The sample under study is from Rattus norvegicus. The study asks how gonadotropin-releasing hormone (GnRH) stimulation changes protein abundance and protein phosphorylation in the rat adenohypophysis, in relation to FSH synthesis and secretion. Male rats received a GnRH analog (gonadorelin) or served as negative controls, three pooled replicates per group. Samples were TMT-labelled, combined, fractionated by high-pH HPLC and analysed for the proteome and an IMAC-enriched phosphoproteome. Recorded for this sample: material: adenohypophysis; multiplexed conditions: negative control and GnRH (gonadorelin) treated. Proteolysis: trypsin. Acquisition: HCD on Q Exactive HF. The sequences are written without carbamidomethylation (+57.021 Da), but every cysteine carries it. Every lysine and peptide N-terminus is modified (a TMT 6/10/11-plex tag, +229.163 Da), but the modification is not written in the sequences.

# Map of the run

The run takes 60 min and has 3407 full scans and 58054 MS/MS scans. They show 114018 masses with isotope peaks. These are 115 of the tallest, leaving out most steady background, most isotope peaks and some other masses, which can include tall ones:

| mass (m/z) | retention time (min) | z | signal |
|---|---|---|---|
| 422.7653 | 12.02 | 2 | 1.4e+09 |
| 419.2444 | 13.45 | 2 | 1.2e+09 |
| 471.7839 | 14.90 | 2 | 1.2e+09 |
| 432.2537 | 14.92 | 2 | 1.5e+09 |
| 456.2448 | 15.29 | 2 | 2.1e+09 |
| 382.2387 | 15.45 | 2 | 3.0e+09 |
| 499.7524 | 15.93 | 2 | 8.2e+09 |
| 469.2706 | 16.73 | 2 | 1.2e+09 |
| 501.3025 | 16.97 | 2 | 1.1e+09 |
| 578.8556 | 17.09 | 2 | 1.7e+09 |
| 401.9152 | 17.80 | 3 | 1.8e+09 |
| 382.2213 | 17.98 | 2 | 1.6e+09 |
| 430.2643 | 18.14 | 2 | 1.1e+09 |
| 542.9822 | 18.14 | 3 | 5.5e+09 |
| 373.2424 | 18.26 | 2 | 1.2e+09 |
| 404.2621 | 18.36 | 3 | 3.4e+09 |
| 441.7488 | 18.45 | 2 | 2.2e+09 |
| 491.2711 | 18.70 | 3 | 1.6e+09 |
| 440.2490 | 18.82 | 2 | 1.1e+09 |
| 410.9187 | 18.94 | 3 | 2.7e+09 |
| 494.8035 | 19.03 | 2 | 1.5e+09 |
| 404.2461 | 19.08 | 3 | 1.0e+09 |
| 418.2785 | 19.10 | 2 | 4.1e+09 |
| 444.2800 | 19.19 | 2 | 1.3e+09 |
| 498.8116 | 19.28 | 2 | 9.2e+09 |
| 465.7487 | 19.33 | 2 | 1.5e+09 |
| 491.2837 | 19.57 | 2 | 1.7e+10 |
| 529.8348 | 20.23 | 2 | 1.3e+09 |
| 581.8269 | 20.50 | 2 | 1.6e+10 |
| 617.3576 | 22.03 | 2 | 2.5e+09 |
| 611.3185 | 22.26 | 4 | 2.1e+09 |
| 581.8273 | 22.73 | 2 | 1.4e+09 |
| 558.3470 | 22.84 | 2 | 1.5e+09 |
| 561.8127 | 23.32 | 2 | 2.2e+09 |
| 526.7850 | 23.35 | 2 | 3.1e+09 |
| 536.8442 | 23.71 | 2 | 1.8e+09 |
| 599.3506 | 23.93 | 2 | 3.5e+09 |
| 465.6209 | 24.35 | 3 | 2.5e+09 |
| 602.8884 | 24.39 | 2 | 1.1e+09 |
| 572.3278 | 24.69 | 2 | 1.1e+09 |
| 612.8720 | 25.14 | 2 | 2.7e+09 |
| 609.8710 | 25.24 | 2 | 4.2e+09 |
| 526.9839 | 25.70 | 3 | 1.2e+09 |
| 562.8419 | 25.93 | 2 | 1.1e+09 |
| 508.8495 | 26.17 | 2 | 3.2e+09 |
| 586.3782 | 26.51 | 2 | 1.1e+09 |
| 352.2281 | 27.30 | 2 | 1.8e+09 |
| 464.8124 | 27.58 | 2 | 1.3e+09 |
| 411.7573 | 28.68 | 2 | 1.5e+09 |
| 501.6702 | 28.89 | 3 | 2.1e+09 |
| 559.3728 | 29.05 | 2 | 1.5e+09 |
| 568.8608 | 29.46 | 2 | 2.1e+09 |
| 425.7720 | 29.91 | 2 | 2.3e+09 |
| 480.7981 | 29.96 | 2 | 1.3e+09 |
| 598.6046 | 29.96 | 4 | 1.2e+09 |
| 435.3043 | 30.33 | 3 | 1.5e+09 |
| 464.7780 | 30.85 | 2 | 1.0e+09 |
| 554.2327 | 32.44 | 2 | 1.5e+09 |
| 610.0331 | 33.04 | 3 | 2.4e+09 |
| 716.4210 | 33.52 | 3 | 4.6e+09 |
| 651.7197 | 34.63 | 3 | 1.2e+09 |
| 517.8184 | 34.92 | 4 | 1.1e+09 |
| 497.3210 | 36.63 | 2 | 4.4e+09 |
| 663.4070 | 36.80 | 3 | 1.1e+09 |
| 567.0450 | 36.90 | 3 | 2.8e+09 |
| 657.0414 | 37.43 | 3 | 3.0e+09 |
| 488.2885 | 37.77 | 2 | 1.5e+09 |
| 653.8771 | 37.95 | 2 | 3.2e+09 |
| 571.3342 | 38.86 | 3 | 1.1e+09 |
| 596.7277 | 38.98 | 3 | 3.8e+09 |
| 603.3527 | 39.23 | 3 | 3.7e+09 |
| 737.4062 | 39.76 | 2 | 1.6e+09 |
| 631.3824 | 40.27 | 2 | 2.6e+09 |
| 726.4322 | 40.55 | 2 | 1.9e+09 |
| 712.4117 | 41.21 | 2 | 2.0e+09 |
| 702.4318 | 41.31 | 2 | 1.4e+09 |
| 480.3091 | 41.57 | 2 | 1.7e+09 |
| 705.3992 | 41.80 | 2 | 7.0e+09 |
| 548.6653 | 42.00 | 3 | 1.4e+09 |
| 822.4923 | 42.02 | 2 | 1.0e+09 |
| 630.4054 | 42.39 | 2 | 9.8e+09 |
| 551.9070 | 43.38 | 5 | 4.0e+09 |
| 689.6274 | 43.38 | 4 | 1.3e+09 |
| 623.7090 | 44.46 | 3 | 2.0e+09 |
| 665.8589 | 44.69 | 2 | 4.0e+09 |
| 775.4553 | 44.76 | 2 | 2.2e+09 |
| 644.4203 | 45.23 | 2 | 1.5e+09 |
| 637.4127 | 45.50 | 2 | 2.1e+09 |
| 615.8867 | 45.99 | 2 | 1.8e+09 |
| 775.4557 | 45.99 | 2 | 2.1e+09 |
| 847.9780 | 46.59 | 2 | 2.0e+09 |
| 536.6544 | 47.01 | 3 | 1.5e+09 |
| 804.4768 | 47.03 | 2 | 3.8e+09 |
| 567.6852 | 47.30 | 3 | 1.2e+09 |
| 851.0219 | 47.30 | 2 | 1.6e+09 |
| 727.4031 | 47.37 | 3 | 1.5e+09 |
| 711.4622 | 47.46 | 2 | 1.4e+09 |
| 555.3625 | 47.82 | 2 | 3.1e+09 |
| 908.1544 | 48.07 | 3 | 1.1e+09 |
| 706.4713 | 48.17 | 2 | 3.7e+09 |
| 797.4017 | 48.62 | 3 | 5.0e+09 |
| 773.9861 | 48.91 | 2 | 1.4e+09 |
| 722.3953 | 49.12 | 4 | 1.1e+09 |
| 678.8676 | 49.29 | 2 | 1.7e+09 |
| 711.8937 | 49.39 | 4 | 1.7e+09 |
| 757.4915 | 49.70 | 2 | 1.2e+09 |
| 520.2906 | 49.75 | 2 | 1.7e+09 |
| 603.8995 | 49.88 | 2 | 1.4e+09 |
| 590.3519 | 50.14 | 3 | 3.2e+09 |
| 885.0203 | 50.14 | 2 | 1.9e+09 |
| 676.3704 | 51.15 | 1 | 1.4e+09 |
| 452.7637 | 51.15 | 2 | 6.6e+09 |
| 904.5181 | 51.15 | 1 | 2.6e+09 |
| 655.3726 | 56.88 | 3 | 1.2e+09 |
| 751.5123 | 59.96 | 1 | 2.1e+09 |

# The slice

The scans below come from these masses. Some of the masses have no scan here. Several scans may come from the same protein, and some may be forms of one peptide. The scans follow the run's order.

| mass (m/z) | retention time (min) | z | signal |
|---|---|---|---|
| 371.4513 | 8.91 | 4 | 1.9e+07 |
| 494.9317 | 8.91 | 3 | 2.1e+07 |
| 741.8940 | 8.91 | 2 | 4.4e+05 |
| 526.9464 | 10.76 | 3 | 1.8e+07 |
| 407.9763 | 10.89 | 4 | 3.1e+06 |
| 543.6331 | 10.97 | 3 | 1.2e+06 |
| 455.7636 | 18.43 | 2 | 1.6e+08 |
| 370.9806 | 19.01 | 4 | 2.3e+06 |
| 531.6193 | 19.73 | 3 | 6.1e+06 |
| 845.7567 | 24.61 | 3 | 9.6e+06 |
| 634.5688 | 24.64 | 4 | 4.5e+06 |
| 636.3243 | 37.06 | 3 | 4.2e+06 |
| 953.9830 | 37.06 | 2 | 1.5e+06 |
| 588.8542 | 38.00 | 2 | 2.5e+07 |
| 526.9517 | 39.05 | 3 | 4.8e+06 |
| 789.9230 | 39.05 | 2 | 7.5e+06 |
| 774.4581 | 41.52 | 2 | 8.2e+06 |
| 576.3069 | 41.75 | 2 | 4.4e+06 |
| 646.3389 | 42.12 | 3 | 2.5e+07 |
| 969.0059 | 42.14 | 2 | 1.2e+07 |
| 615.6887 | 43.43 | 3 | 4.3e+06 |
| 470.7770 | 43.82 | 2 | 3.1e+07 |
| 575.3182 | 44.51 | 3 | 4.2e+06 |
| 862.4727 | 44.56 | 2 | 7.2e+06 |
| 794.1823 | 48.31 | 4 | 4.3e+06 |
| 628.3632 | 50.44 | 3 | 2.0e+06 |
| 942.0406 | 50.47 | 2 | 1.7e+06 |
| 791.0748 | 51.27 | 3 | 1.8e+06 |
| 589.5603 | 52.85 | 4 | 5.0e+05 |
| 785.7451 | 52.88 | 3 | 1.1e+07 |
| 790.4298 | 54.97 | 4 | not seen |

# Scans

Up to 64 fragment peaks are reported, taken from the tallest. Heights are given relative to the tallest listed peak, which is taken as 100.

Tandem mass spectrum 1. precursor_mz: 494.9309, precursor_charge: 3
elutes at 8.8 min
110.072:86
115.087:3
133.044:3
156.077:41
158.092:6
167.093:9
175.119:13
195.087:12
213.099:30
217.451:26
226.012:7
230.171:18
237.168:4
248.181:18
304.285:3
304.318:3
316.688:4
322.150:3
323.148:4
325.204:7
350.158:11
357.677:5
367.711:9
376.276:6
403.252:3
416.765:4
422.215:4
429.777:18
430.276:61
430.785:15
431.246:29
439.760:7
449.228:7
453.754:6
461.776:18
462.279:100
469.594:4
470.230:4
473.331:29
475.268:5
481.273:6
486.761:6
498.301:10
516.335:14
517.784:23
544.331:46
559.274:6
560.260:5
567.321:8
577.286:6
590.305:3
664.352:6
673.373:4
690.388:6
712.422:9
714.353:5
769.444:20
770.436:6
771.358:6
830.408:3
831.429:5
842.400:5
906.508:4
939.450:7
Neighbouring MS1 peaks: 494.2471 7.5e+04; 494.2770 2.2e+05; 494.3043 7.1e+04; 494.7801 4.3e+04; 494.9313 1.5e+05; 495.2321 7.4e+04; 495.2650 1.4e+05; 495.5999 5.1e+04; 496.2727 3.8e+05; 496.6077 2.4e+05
What each peak is:
110.07 → Imm-H
544.33 → b4
156.08 → y1
213.10 → y2
431.25 → b3
517.78 → b9(2+)
769.44 → b7
230.17 → intact tag
516.34 → a4
195.09 → y2-H2O
350.16 → y3
712.42 → b6
567.32 → b10(2+)
449.23 → y4
939.45 → y9
577.29 → y5
771.36 → y7
664.35 → b12(2+)
453.75 → b8(2+)
842.40 → y8
560.26 → y5-NH3
357.68 → y6(2+)
714.35 → y6
323.15 → int GHQ
470.23 → y9(2+)
422.22 → int GHQV
906.51 → b8
590.31 → int PAGHQV
403.25 → a3
Candidate: GGSLPAGHQVHGH - 99%
From: Basement membrane-specific heparan sulfate proteoglycan core protein (Hspg2, A0A8I6ASH2)

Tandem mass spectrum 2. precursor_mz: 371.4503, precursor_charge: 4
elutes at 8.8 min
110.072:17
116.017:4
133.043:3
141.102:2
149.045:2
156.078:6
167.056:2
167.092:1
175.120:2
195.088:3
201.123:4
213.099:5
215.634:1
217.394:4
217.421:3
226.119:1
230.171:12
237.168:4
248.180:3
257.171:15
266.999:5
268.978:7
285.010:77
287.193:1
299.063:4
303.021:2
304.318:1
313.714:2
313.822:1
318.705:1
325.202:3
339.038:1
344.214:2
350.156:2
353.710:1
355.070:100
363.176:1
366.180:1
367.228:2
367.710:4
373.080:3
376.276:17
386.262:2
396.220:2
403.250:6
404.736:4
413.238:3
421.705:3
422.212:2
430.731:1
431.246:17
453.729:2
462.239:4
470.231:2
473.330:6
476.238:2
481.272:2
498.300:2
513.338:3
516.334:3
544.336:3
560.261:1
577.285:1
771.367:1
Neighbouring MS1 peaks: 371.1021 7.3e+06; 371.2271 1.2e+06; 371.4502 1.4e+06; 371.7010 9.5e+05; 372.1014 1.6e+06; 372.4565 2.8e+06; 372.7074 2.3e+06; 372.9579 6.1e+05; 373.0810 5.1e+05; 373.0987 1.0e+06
The same neutral mass as scan 1, in a different charge state and at about the same time. The peaks in common include scan 1's b3, b4, y1, y2, y3, y5, y7 and y9(2+).
What each peak is:
110.07 → Imm-H
431.25 → b3
230.17 → intact tag
156.08 → y1
403.25 → a3
213.10 → y2
413.24 → b3-H2O
544.34 → b4
516.33 → a4
195.09 → y2-H2O
421.71 → y8(2+)
350.16 → y3
470.23 → y9(2+)
344.21 → b2
577.29 → y5
313.82 → y9(3+)
771.37 → y7
560.26 → y5-NH3
287.19 → b1
Candidate: GGSLPAGHQVHGH - 99%
From: Basement membrane-specific heparan sulfate proteoglycan core protein (Hspg2, A0A8I6ASH2)

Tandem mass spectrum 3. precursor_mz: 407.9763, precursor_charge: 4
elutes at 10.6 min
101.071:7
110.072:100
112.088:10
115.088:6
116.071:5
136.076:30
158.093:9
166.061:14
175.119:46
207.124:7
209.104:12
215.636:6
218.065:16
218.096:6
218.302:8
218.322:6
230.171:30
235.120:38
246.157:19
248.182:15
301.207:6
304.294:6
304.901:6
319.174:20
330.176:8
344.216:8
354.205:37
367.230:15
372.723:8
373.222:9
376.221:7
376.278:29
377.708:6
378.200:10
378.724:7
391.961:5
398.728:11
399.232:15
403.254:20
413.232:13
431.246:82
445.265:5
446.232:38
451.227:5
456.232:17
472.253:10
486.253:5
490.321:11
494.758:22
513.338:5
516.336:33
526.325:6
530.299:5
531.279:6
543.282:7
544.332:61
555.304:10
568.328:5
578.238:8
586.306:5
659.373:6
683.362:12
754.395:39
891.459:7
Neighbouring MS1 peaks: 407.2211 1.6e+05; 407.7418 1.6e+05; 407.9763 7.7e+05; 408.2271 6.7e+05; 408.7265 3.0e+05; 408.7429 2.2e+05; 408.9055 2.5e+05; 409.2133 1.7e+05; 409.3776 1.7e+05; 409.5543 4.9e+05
What each peak is:
110.07 → Imm-H
431.25 → b3
544.33 → b4
175.12 → y1
754.40 → y7
446.23 → y8(2+)
235.12 → int PH
516.34 → a4
230.17 → intact tag
494.76 → y9(2+)
403.25 → a3
319.17 → y3
456.23 → y4
413.23 → b3-H2O
683.36 → y6
209.10 → int HA
112.09 → Imm-R-NH3
555.30 → y5
158.09 → y1-NH3
344.22 → b2
330.18 → y9(3+)
207.12 → int PH-CO
543.28 → y10(2+)
891.46 → y8
101.07 → Imm-Q
377.71 → y7(2+)
526.33 → b4-H2O
486.25 → y9-NH3(2+)
Candidate: GGSLPPHAQVHGSR - 99%
From: Basement membrane-specific heparan sulfate proteoglycan core protein (Hspg2, A0A8I6ASH2)

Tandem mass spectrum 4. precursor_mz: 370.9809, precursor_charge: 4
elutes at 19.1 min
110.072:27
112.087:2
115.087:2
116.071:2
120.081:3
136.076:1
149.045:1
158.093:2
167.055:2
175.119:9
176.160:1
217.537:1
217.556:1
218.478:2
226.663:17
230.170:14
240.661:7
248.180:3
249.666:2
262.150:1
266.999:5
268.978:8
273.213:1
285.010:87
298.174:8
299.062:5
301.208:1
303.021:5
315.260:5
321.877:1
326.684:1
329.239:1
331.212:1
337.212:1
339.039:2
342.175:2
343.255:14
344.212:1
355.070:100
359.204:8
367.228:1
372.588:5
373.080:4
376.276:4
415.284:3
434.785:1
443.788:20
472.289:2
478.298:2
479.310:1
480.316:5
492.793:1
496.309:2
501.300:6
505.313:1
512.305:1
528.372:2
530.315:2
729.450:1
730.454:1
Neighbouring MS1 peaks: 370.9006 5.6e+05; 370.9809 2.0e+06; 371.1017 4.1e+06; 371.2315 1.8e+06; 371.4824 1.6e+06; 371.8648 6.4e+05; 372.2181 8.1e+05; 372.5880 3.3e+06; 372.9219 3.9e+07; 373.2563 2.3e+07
What each peak is:
110.07 → Imm-H
443.79 → y6(2+)
230.17 → intact tag
343.26 → b1
175.12 → y1
359.20 → y3
298.17 → b3(2+)
240.66 → b2(2+)
501.30 → y7(2+)
315.26 → a1
480.32 → b2
342.18 → y3-NH3
158.09 → y1-NH3
472.29 → y4
112.09 → Imm-R-NH3
496.31 → b5-H2O(2+)
528.37 → int GKL
530.32 → int N(+0.98)GK
262.15 → y2
326.68 → b4(2+)
492.79 → y7-NH3(2+)
337.21 → b5(3+)
434.79 → y6-H2O(2+)
505.31 → b5(2+)
Candidate: LHN(+0.98)GKLPSR - 99%
From: Basement membrane-specific heparan sulfate proteoglycan core protein (Hspg2, A0A8I6ASH2)

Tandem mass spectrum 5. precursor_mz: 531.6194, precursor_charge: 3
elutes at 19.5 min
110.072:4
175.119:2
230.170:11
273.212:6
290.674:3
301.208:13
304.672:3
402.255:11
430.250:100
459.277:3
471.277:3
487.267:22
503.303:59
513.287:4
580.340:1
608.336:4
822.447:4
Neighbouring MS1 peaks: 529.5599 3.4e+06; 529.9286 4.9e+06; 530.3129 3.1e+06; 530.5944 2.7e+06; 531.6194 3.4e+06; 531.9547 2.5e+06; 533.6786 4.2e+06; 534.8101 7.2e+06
What each peak is:
230.17 → intact tag
110.07 → Imm-H
822.45 → y8-CH4SO
608.34 → b4
471.28 → b3
304.67 → b4(2+)
175.12 → y1
580.34 → a4
Candidate: GPSHVPSVSPPM(+15.99)R - 90%
From: Basement membrane-specific heparan sulfate proteoglycan core protein (Hspg2, A0A8I6ASH2)

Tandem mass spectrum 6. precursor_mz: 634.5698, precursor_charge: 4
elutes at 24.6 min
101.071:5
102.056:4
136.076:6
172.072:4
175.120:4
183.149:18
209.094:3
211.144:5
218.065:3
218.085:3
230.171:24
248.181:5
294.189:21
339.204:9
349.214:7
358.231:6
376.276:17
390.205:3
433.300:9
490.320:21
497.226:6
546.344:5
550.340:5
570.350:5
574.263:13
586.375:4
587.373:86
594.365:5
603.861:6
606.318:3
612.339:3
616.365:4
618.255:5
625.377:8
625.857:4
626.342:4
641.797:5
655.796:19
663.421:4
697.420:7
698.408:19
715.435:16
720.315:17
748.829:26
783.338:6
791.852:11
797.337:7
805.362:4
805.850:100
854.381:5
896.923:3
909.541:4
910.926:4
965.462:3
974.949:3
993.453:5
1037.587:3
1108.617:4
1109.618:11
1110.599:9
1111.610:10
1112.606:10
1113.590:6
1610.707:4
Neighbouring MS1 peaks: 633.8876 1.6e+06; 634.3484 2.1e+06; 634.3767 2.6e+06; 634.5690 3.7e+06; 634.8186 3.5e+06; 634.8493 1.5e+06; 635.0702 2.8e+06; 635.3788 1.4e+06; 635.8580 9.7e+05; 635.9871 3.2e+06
What each peak is:
805.85 → b12(2+)
587.37 → y4
748.83 → b11(2+)
230.17 → intact tag
490.32 → y3
294.19 → y4(2+)
655.80 → b9(2+)
698.41 → y5-NH3
183.15 → int PI-CO
720.32 → b10(2+)
376.28 → y1
715.44 → y5
574.26 → b8(2+)
433.30 → y2
339.20 → int PIQ
797.34 → b12-NH3(2+)
136.08 → Imm-Y
497.23 → b6(2+)
101.07 → Imm-Q
211.14 → int PI
993.45 → b6
854.38 → b13(2+)
570.35 → y4-NH3
618.26 → int PGYEGN
910.93 → b14(2+)
172.07 → int GN
102.06 → Imm-E
1610.71 → b12
974.95 → b15(2+)
Candidate: RCESCAPGYEGNPIQPGGK - 99%
From: Basement membrane-specific heparan sulfate proteoglycan core protein (Hspg2, A0A8I6ASH2)

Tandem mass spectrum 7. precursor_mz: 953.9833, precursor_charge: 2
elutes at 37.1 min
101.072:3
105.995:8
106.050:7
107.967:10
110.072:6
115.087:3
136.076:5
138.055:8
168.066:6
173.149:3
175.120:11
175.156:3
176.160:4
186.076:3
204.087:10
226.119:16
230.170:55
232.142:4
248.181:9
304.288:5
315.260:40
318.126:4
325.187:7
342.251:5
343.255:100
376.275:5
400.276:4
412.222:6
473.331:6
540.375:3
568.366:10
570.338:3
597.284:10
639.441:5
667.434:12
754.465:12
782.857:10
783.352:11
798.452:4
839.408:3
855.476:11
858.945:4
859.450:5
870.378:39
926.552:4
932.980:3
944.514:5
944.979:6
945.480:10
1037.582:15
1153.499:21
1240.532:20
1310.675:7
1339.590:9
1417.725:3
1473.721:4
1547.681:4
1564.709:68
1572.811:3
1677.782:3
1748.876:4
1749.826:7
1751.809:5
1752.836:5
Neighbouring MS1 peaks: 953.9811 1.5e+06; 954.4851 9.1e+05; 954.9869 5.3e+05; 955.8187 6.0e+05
What each peak is:
343.26 → b1
1564.71 → y14
230.17 → intact tag
315.26 → a1
870.38 → y7
1153.50 → y10
1240.53 → y11
226.12 → int PQ
1037.58 → b8
754.47 → b5
667.43 → b4
783.35 → y6
175.12 → y1
945.48 → precursor-NH3(2+)
568.37 → b3
597.28 → y4
782.86 → y14(2+)
1339.59 → y12
325.19 → int PQV
1310.68 → b11
944.98 → precursor-H2O(2+)
412.22 → int PQVS
136.08 → Imm-Y
639.44 → a4
1547.68 → y14-NH3
318.13 → y2-NH3
1572.81 → b13
540.38 → a3
101.07 → Imm-Q
Candidate: LPQVSPADSGEYVCR - 99%
From: Basement membrane-specific heparan sulfate proteoglycan core protein (Hspg2, A0A8I6ASH2)

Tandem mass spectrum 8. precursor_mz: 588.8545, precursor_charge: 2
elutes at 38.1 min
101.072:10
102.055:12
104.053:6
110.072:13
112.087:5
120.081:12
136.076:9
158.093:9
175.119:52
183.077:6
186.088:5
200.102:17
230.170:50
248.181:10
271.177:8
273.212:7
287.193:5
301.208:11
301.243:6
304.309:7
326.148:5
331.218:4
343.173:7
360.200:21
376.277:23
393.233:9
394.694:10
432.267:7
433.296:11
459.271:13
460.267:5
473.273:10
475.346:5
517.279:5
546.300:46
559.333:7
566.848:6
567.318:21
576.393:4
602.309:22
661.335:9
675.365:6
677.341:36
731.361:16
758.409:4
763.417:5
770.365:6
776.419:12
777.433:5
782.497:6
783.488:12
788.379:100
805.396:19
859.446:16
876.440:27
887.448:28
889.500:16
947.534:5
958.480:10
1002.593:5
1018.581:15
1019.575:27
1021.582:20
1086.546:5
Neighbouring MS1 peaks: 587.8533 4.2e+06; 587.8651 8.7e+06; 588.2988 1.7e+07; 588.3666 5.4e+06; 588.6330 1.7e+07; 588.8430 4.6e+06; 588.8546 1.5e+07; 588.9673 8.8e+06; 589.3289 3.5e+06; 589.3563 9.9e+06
What each peak is:
175.12 → y1
230.17 → intact tag
889.50 → b6
776.42 → b5
301.21 → b1
158.09 → y1-NH3
271.18 → y2-NH3
273.21 → a1
675.37 → b4
112.09 → Imm-R-NH3
763.42 → y6
1002.59 → b7
758.41 → b5-H2O
Candidate: ALTCTLLR - 90%
From: U6 small nuclear RNA (adenine-(43)-N(6))-methyltransferase (Mettl16, D3Z9M1)
Further peaks fit a co-eluting peptide: GWEEGVAQMSVGQR (3+), giving y3 360.20, y4 459.27, b2 473.27, y5 546.30, y6 677.34, b4 731.36, b5 788.38, y7 805.40, y8 876.44, b6 887.45, b7 958.48, b8 1086.55

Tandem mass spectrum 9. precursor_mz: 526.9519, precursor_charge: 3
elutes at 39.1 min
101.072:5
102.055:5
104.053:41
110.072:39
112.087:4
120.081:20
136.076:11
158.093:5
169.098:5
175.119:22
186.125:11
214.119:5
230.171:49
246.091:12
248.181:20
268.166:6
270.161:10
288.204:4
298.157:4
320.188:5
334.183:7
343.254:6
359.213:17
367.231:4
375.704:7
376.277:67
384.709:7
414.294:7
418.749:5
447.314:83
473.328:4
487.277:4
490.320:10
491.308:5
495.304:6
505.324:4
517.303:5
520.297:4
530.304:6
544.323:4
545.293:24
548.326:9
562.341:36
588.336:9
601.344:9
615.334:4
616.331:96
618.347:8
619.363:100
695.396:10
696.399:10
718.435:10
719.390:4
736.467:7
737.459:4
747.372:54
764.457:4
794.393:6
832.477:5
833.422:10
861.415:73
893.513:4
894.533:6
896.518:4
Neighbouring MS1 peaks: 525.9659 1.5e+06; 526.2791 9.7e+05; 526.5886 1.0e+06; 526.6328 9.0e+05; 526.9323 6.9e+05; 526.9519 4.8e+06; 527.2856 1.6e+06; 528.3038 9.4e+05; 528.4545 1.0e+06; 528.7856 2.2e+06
What each peak is:
619.36 → y4
616.33 → b3
447.31 → y2
861.42 → b5
376.28 → y1
747.37 → b4
230.17 → intact tag
104.05 → Imm-M
562.34 → y3
545.29 → b2
359.21 → b1
246.09 → int MN
186.13 → int NV-CO
833.42 → a5
718.44 → y5
588.34 → a3
102.06 → Imm-E
517.30 → a2
214.12 → int NV
832.48 → y6
Candidate: EWAMNVGDAK - 99%
From: Catechol O-methyltransferase (Comt, P22734)

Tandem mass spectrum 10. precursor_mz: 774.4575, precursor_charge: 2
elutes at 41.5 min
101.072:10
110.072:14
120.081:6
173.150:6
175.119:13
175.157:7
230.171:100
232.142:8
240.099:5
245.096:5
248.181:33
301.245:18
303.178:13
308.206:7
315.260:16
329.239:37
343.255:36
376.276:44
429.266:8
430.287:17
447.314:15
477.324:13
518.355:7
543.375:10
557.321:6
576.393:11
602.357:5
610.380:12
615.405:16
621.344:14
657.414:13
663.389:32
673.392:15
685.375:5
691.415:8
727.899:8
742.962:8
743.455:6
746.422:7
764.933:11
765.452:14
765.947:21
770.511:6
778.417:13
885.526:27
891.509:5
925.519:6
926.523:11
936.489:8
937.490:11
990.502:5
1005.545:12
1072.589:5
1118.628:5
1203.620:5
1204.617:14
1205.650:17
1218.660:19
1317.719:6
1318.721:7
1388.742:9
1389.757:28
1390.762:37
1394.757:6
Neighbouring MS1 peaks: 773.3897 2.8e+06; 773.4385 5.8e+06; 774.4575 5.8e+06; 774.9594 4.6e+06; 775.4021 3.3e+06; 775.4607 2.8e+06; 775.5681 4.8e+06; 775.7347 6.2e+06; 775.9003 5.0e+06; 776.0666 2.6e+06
What each peak is:
230.17 → intact tag
376.28 → y1
343.26 → b1
663.39 → y4
885.53 → b6
765.95 → precursor-NH3(2+)
1205.65 → y9
430.29 → b2
315.26 → a1
765.45 → precursor-H2O(2+)
657.41 → b4
477.32 → y2
778.42 → y5
1005.55 → y7
543.38 → b3
925.52 → b7-NH3
1118.63 → y8
Candidate: LSINIDGETK - 99%
From: LINE-1 retrotransposable element ORF1 protein (Q6TXE2)

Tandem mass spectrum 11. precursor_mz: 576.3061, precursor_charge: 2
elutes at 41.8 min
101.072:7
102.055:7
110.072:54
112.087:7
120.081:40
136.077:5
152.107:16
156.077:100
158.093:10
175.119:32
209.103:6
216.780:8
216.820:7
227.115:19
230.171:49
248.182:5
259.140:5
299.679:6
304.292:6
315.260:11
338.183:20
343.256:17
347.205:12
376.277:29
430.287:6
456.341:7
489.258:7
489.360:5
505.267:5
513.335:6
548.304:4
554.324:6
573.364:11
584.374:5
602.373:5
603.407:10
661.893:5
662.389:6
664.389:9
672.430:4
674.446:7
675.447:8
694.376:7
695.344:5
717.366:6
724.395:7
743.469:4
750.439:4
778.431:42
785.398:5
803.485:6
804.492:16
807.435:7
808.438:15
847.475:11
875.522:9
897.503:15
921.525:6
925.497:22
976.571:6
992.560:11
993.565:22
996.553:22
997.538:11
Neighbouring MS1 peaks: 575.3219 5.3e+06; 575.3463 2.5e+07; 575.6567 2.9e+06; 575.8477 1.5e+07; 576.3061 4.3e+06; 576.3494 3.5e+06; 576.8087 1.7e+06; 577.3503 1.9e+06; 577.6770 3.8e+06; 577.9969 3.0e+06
What each peak is:
156.08 → y1
110.07 → Imm-H
230.17 → intact tag
778.43 → b5
120.08 → Imm-F
925.50 → b6
227.12 → y2
343.26 → b1
897.50 → a6
315.26 → a1
664.39 → b4
209.10 → y2-H2O
430.29 → b2
750.44 → a5
Candidate: LSFSNFAH - 99%
From: Basement membrane-specific heparan sulfate proteoglycan core protein (Hspg2, A0A8I6ASH2)

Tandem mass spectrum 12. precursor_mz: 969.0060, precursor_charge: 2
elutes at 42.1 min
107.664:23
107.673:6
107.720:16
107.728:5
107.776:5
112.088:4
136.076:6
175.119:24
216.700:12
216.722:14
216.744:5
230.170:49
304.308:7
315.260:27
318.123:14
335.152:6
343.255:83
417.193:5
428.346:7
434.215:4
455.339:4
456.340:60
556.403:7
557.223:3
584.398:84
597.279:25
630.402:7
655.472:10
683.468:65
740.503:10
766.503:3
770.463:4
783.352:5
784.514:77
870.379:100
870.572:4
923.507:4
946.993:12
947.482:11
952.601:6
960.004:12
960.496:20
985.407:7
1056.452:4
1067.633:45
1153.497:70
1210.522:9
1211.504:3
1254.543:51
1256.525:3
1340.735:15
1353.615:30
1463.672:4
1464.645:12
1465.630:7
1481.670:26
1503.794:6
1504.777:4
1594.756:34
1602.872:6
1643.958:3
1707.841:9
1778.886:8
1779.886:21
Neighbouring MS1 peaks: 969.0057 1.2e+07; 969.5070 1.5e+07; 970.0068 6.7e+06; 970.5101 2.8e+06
What each peak is:
870.38 → y7
584.40 → b3
343.26 → b1
784.51 → b5
1153.50 → y10
683.47 → b4
456.34 → b2
1254.54 → y11
230.17 → intact tag
1067.63 → b8
1594.76 → y14
1353.62 → y12
315.26 → a1
1481.67 → y13
597.28 → y4
175.12 → y1
960.50 → precursor-NH3(2+)
1340.74 → b11
318.12 → y2-NH3
960.00 → precursor-H2O(2+)
1464.65 → y13-NH3
655.47 → a4
556.40 → a3
428.35 → a2
985.41 → y8
335.15 → y2
1503.79 → b12
952.60 → b7
1602.87 → b13
136.08 → Imm-Y
417.19 → y3-NH3
783.35 → y6
1463.67 → y13-H2O
1056.45 → y9
112.09 → Imm-R-NH3
434.22 → y3
557.22 → int PADSGE
766.50 → b5-H2O
Candidate: LLQVTPADSGEYVCR - 99%
From: Basement membrane-specific heparan sulfate proteoglycan core protein (Hspg2, A0A8I6ASH2)

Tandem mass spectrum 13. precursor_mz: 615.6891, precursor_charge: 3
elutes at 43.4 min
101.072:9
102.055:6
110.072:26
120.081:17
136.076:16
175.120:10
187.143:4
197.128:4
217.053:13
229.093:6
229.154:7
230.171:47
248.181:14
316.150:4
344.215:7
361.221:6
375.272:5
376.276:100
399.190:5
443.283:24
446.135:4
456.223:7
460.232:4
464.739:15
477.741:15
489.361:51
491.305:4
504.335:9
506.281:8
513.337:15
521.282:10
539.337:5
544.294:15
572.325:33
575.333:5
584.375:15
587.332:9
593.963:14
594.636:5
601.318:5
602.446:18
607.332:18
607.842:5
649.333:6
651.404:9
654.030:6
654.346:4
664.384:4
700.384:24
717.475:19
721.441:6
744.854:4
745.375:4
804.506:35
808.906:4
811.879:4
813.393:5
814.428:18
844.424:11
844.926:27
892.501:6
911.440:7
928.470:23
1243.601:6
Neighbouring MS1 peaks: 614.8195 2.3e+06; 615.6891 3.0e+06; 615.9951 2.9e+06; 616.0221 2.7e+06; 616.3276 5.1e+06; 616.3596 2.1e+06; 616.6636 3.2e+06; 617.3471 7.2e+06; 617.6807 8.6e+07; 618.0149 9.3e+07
What each peak is:
376.28 → y1
489.36 → y2
230.17 → intact tag
804.51 → y5
572.33 → b3
443.28 → b2
700.38 → b4
928.47 → b6
717.48 → y4
602.45 → y3
814.43 → b5
101.07 → Imm-Q
344.22 → b1
911.44 → b6-NH3
102.06 → Imm-E
229.09 → int NN
316.15 → int LSD
Candidate: NVEQNNLSDLIK - 99%
From: U6 small nuclear RNA (adenine-(43)-N(6))-methyltransferase (Mettl16, D3Z9M1)

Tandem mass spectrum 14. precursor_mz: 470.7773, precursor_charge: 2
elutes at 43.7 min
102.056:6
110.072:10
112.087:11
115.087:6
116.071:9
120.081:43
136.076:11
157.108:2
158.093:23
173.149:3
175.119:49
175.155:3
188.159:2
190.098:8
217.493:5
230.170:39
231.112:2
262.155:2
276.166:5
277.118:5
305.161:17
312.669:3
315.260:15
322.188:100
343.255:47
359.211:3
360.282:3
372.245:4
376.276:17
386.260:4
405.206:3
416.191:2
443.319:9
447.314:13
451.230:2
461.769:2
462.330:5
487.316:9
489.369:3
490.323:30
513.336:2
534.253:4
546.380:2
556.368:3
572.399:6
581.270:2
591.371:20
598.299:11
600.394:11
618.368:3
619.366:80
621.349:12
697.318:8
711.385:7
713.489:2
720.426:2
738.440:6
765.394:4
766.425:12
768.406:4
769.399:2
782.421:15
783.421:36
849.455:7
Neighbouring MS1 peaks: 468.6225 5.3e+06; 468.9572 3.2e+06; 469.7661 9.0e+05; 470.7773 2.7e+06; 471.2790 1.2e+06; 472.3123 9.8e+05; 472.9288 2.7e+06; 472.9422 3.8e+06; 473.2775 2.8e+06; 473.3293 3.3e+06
What each peak is: no assignments
Candidate: unknown

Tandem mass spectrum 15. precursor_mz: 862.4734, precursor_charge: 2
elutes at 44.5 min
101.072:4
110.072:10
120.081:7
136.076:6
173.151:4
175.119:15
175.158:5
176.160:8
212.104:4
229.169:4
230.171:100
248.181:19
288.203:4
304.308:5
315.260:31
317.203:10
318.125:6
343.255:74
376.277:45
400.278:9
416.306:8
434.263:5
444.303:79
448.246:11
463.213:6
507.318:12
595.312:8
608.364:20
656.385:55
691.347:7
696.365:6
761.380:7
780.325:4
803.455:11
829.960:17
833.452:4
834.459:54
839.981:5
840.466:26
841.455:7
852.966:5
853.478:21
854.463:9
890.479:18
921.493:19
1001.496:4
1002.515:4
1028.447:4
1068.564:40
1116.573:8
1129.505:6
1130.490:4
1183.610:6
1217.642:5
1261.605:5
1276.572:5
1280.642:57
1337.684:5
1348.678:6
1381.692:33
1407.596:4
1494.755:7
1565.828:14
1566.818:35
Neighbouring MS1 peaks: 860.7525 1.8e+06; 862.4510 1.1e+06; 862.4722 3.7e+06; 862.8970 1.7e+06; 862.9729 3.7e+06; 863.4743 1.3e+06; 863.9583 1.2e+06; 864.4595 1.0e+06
What each peak is:
230.17 → intact tag
444.30 → b2
343.26 → b1
1280.64 → y9
656.39 → b4
834.46 → y5
376.28 → y1
1068.56 → y7
1381.69 → y10
315.26 → a1
853.48 → precursor-H2O(2+)
608.36 → y3
921.49 → y6
890.48 → b6
507.32 → y2
803.46 → b5
1116.57 → b8
416.31 → a2
120.08 → Imm-F
691.35 → y10(2+)
1348.68 → b10
1217.64 → b9
Candidate: ITPDFSPETMK - 99%
From: LINE-1 retrotransposable element ORF1 protein (Q6TXE2)

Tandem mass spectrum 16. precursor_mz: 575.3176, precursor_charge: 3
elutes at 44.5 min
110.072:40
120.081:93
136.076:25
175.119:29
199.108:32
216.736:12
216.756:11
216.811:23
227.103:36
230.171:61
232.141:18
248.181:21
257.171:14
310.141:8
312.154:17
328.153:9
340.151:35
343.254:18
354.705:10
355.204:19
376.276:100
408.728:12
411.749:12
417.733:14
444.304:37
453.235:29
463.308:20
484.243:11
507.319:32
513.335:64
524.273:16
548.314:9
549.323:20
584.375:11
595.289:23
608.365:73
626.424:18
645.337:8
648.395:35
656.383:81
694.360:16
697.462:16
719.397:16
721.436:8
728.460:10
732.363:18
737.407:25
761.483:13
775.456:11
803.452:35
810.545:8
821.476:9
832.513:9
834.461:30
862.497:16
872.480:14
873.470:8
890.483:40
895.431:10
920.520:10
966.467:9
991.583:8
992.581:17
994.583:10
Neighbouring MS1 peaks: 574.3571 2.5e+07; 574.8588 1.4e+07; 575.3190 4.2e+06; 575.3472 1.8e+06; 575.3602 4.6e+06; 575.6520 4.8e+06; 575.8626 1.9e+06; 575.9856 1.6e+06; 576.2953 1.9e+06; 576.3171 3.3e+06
Same neutral mass as scan 15, in a different charge state and at about the same time. The peaks in common include that scan's b2, b4, b5, b6, y1, y2, y3 and y5.
What each peak is:
376.28 → y1
120.08 → Imm-F
656.38 → b4
608.37 → y3
230.17 → intact tag
890.48 → b6
444.30 → b2
227.10 → int PE
803.45 → b5
199.11 → int TP
507.32 → y2
834.46 → y5
737.41 → y4
343.25 → b1
719.40 → y4-H2O
417.73 → y5(2+)
872.48 → b6-H2O
408.73 → y5-H2O(2+)
775.46 → a5
328.15 → int PET
310.14 → int PET-H2O
Candidate: ITPDFSPETMK - 99%
From: LINE-1 retrotransposable element ORF1 protein (Q6TXE2)

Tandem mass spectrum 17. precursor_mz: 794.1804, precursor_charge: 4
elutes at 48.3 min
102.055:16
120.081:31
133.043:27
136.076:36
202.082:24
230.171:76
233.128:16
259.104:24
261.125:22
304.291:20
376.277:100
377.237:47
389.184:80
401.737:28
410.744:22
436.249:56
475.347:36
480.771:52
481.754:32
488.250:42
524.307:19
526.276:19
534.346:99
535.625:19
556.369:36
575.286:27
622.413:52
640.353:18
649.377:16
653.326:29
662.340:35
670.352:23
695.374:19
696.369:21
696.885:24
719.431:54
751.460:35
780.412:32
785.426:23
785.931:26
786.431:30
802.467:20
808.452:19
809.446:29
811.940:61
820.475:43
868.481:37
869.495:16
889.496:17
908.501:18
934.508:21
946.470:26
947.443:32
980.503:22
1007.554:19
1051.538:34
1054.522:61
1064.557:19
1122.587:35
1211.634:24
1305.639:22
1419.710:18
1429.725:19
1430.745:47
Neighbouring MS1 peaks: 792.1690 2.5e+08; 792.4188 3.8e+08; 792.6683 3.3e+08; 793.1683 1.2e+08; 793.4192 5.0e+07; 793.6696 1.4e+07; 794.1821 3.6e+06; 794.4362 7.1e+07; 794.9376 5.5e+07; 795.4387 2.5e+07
What each peak is:
376.28 → y1
230.17 → intact tag
811.94 → b14(2+)
622.41 → y3
868.48 → b15(2+)
475.35 → y2
751.46 → y4
120.08 → Imm-F
640.35 → b11(2+)
102.06 → Imm-E
Candidate: RPPPSSVNTGGITEIMAEGGELEFVK - 90%
From: U6 small nuclear RNA (adenine-(43)-N(6))-methyltransferase (Mettl16, D3Z9M1)

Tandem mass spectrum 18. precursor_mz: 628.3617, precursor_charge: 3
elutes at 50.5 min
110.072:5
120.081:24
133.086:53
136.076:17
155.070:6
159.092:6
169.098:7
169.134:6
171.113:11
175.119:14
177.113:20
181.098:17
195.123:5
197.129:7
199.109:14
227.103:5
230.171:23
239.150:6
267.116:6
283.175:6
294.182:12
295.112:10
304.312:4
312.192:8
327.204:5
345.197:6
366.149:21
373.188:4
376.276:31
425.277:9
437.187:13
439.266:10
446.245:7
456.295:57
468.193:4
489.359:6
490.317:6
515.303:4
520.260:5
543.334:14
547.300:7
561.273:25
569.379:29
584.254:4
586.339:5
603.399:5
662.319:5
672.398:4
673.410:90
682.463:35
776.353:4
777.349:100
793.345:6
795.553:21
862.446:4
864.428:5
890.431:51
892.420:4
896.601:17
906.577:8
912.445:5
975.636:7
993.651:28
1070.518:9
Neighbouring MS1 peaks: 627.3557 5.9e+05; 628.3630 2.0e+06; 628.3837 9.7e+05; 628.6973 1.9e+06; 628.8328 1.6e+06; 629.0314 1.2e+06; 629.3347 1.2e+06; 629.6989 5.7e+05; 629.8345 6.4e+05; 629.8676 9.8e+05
What each peak is:
777.35 → b5
456.30 → y4
890.43 → b6
682.46 → y6
569.38 → y5
993.65 → y9
561.27 → b3
230.17 → intact tag
795.55 → y7
896.60 → y8
181.10 → int PT-H2O
199.11 → int PT
175.12 → y1
294.18 → int IPT-H2O
171.11 → int PT-CO
439.27 → y4-NH3
425.28 → int IPTL
1070.52 → b8-H2O
312.19 → int IPT
975.64 → y9-H2O
446.25 → b2
169.10 → int PA
662.32 → b4
Candidate: SEN(+0.98)TDIPTLLIPAIR - 99%
From: Basement membrane-specific heparan sulfate proteoglycan core protein (Hspg2, A0A8I6ASH2)

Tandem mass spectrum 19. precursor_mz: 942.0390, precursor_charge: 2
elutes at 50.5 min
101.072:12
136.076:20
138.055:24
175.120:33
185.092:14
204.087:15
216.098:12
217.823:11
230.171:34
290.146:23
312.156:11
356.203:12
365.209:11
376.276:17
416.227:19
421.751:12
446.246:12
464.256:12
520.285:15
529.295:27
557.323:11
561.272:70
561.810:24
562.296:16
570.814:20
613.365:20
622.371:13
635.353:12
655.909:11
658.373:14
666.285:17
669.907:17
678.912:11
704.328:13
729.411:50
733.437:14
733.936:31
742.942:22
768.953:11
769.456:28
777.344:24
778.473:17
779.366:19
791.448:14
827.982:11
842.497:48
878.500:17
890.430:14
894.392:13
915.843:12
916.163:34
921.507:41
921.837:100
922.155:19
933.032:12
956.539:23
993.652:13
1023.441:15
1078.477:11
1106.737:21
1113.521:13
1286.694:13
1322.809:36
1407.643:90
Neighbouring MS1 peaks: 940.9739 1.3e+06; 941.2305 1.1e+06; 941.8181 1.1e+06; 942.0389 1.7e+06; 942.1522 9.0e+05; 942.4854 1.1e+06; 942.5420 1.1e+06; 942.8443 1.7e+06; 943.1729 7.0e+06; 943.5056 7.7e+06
The same neutral mass as scan 18, in a different charge state and at about the same time. The peaks in common include scan 18's b2, b3, b5, b6, y1 and y9.
What each peak is:
561.27 → b3
1322.81 → y12
230.17 → intact tag
175.12 → y1
777.34 → b5
1106.74 → y10
890.43 → b6
993.65 → y9
446.25 → b2
933.03 → precursor-H2O(2+)
Candidate: SEN(+0.98)TDIPTLLIPAIR - 55%; anything else - 45%
From: Basement membrane-specific heparan sulfate proteoglycan core protein (Hspg2, A0A8I6ASH2), if the peptide is right

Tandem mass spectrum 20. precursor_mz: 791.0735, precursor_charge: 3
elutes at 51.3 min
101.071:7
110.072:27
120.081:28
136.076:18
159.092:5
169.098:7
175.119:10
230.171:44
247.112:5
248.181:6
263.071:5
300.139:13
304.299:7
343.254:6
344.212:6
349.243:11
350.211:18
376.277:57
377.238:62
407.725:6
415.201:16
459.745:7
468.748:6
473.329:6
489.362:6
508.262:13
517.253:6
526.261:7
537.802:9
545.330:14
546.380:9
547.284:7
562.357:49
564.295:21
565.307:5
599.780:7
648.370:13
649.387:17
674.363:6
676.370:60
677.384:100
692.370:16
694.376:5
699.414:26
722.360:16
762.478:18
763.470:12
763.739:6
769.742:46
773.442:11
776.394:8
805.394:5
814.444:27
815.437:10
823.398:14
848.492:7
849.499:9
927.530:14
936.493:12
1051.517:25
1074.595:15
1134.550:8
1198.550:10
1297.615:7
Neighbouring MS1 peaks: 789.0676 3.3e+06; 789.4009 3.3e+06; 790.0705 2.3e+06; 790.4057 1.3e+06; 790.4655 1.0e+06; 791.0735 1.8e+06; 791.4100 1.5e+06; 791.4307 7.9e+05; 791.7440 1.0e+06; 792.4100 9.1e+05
What each peak is:
376.28 → y1
562.36 → y2
769.74 → precursor-CH4SO(3+)
230.17 → intact tag
120.08 → Imm-F
110.07 → Imm-H
814.44 → y4
699.41 → y3
1051.52 → b7
136.08 → Imm-Y
350.21 → y3(2+)
722.36 → b4
1074.60 → y6
823.40 → b5
927.53 → y5
545.33 → y2-NH3
508.26 → b2
936.49 → b6
1198.55 → b8
537.80 → y6(2+)
1134.55 → b8-CH4SO
1297.62 → b9
407.73 → y4(2+)
805.39 → b5-H2O
159.09 → Imm-W
Candidate: YDVDTLDM(+15.99)VFLDHWK - 99%
From: Catechol O-methyltransferase (Comt, P22734)

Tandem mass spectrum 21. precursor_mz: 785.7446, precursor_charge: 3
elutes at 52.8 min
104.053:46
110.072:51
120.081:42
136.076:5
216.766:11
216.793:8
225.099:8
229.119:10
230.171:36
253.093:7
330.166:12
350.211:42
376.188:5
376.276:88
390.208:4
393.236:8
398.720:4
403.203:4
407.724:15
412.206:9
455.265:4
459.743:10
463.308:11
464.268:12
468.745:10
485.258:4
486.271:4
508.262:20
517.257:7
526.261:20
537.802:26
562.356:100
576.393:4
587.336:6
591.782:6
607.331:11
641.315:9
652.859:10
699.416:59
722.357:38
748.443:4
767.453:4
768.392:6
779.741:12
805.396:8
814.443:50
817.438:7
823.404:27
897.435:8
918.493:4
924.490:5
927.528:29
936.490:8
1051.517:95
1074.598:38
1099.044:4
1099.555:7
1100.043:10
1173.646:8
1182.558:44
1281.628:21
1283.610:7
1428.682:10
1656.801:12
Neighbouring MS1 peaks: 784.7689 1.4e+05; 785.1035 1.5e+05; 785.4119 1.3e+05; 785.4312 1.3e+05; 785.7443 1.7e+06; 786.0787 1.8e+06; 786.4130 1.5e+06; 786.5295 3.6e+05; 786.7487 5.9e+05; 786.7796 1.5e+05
Against scan 20, this peptide measures about 15.99 Da lighter. The peaks in common include that scan's y2, y3, y3(2+), y4, y4(2+), y5, y6 and y6(2+). Shifted by that mass: that scan's b8 to 1182.56, b9 to 1281.63.
What each peak is:
562.36 → y2
1051.52 → b7
376.28 → y1
699.42 → y3
110.07 → Imm-H
814.44 → y4
104.05 → Imm-M
1182.56 → b8
120.08 → Imm-F
350.21 → y3(2+)
722.36 → b4
1074.60 → y6
230.17 → intact tag
927.53 → y5
823.40 → b5
537.80 → y6(2+)
1281.63 → b9
508.26 → b2
407.72 → y4(2+)
1656.80 → b12
464.27 → y5(2+)
330.17 → int DTL
779.74 → precursor-H2O(3+)
607.33 → b3
229.12 → int LD
652.86 → y8(2+)
1428.68 → b10
936.49 → b6
225.10 → int DH-CO
897.44 → b13(2+)
805.40 → b5-H2O
393.24 → b1
253.09 → int DH
817.44 → y11(2+)
587.34 → y7(2+)
376.19 → int FLD
924.49 → y13(2+)
136.08 → Imm-Y
455.27 → y5-H2O(2+)
398.72 → y4-H2O(2+)
Candidate: YDVDTLDMVFLDHWK - 99%
From: Catechol O-methyltransferase (Comt, P22734)

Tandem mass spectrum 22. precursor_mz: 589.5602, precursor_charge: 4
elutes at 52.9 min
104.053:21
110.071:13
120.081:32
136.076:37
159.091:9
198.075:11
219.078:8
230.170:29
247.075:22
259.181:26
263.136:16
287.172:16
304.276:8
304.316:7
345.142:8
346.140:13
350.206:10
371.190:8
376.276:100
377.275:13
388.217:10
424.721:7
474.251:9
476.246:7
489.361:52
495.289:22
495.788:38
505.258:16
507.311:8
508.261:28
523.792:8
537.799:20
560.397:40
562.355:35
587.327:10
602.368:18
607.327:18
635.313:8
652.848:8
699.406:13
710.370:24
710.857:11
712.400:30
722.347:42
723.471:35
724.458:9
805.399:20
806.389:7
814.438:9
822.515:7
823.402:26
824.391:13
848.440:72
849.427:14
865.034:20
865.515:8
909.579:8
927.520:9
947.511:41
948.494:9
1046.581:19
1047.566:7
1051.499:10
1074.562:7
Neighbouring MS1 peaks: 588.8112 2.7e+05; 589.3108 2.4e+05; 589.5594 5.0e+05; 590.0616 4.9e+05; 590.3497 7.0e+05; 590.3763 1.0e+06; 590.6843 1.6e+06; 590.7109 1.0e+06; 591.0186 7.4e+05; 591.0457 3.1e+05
The same neutral mass as scan 21, in a different charge state and at about the same time. Recurring here: that scan's y2, y3, y3(2+), y4, y5, y6(2+), y7(2+) and y8(2+).
What each peak is:
376.28 → y1
722.35 → b4
136.08 → Imm-Y
562.36 → y2
120.08 → Imm-F
230.17 → intact tag
508.26 → b2
823.40 → b5
710.37 → y9(2+)
104.05 → Imm-M
537.80 → y6(2+)
805.40 → b5-H2O
607.33 → b3
699.41 → y3
346.14 → int DMV
110.07 → Imm-H
587.33 → y7(2+)
1051.50 → b7
350.21 → y3(2+)
159.09 → Imm-W
927.52 → y5
814.44 → y4
652.85 → y8(2+)
Candidate: YDVDTLDMVFLDHWK - 99%
From: Catechol O-methyltransferase (Comt, P22734)

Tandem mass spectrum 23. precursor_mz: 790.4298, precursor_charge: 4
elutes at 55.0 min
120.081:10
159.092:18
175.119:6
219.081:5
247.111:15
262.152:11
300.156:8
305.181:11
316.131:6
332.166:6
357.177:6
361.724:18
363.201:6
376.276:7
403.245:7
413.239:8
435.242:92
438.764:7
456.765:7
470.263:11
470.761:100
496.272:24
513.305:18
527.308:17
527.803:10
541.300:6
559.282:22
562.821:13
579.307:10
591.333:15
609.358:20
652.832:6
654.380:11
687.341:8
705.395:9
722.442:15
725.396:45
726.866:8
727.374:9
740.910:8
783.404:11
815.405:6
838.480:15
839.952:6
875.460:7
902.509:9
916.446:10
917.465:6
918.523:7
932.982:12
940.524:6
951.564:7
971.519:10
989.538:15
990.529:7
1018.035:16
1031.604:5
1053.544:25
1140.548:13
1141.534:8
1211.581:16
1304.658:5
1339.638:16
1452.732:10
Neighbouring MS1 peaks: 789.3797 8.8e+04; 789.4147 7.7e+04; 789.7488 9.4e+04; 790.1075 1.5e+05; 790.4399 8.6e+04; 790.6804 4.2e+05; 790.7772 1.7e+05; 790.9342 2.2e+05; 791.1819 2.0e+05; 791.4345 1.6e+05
What each peak is:
470.76 → b6(2+)
435.24 → b5(2+)
1053.54 → y20(2+)
496.27 → b2
559.28 → y5
609.36 → b3
361.72 → b4(2+)
527.31 → b7(2+)
1339.64 → y12
1211.58 → y11
1018.04 → y19(2+)
722.44 → b4
989.54 → y18(2+)
591.33 → b9(2+)
562.82 → b8(2+)
1140.55 → y10
932.98 → y17(2+)
262.15 → y2
305.18 → b3(2+)
783.40 → y14(2+)
916.45 → y8
1452.73 → y13
705.40 → b11(2+)
727.37 → y13(2+) iso1
740.91 → b12(2+)
687.34 → y6
726.87 → y13(2+)
300.16 → int IDA
413.24 → int IDAL
875.46 → y16(2+)
357.18 → int AGID
839.95 → y15(2+)
332.17 → int LM(+15.99)A
815.41 → y7
940.52 → b6
175.12 → y1
219.08 → int M(+15.99)A
Candidate: EHLLM(+15.99)ALAGIDALLIQASHTQQPAESR - 99%
From: Basement membrane-specific heparan sulfate proteoglycan core protein (Hspg2, A0A8I6ASH2)

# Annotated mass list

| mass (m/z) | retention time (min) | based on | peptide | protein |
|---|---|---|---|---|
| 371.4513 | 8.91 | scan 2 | GGSLPAGHQVHGH | Hspg2 |
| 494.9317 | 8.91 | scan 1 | GGSLPAGHQVHGH | Hspg2 |
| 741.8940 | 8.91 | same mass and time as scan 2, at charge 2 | GGSLPAGHQVHGH | Hspg2 |
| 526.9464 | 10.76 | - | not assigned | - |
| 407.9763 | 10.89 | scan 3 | GGSLPPHAQVHGSR | Hspg2 |
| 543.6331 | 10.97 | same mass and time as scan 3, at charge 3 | GGSLPPHAQVHGSR | Hspg2 |
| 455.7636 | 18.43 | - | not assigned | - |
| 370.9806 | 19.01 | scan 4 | LHN(+0.98)GKLPSR | Hspg2 |
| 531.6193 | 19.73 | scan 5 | GPSHVPSVSPPM(+15.99)R | Hspg2 |
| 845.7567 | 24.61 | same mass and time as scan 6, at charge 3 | RCESCAPGYEGNPIQPGGK | Hspg2 |
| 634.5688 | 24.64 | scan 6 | RCESCAPGYEGNPIQPGGK | Hspg2 |
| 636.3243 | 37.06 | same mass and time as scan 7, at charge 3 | LPQVSPADSGEYVCR | Hspg2 |
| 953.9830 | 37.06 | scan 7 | LPQVSPADSGEYVCR | Hspg2 |
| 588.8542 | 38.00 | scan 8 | ALTCTLLR | Mettl16 |
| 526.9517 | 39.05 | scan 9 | EWAMNVGDAK | Comt |
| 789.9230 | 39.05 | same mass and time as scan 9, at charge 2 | EWAMNVGDAK | Comt |
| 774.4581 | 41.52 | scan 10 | LSINIDGETK | LINE-1 retrotransposable element ORF1 protein (Q6TXE2) |
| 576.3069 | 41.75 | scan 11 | LSFSNFAH | Hspg2 |
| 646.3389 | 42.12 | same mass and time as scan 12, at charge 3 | LLQVTPADSGEYVCR | Hspg2 |
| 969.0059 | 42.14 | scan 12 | LLQVTPADSGEYVCR | Hspg2 |
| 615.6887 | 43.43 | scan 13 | NVEQNNLSDLIK | Mettl16 |
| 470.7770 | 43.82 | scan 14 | not assigned | - |
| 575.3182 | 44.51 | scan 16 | ITPDFSPETMK | LINE-1 retrotransposable element ORF1 protein (Q6TXE2) |
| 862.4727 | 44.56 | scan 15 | ITPDFSPETMK | LINE-1 retrotransposable element ORF1 protein (Q6TXE2) |
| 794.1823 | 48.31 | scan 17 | RPPPSSVNTGGITEIMAEGGELEFVK | Mettl16 |
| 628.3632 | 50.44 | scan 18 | SEN(+0.98)TDIPTLLIPAIR | Hspg2 |
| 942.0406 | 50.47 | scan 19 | SEN(+0.98)TDIPTLLIPAIR (uncertain) | Hspg2, if the peptide is right |
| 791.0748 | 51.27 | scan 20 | YDVDTLDM(+15.99)VFLDHWK | Comt |
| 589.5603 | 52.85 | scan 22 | YDVDTLDMVFLDHWK | Comt |
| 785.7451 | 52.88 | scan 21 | YDVDTLDMVFLDHWK | Comt |
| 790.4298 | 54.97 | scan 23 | EHLLM(+15.99)ALAGIDALLIQASHTQQPAESR | Hspg2 |

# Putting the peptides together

- Scans 1, 2, 3, 4, 5, 6, 7, 11, 12, 18 and 23: 10 peptides of Basement membrane-specific heparan sulfate proteoglycan core protein (Hspg2, A0A8I6ASH2). These scans cover residues 849-867, 1074-1100, 1381-1388, 1807-1815, 2000-2014, 2086-2099, 2102-2116, 2489-2503, 2620-2632 and 2862-2874 of its 4387 residues. Scan 19 may belong here too.
- Scans 8, 13 and 17: 3 peptides of U6 small nuclear RNA (adenine-(43)-N(6))-methyltransferase (Mettl16, D3Z9M1). These scans cover residues 54-61, 145-156 and 204-229 of its 553 residues.
- Scans 9, 20, 21 and 22: 2 peptides of Catechol O-methyltransferase (Comt, P22734). These scans cover residues 80-89 and 173-187 of its 264 residues.
- Scans 10, 15 and 16: 2 peptides of LINE-1 retrotransposable element ORF1 protein (Q6TXE2). These scans cover residues 801-811 and 838-847 of its 2321 residues.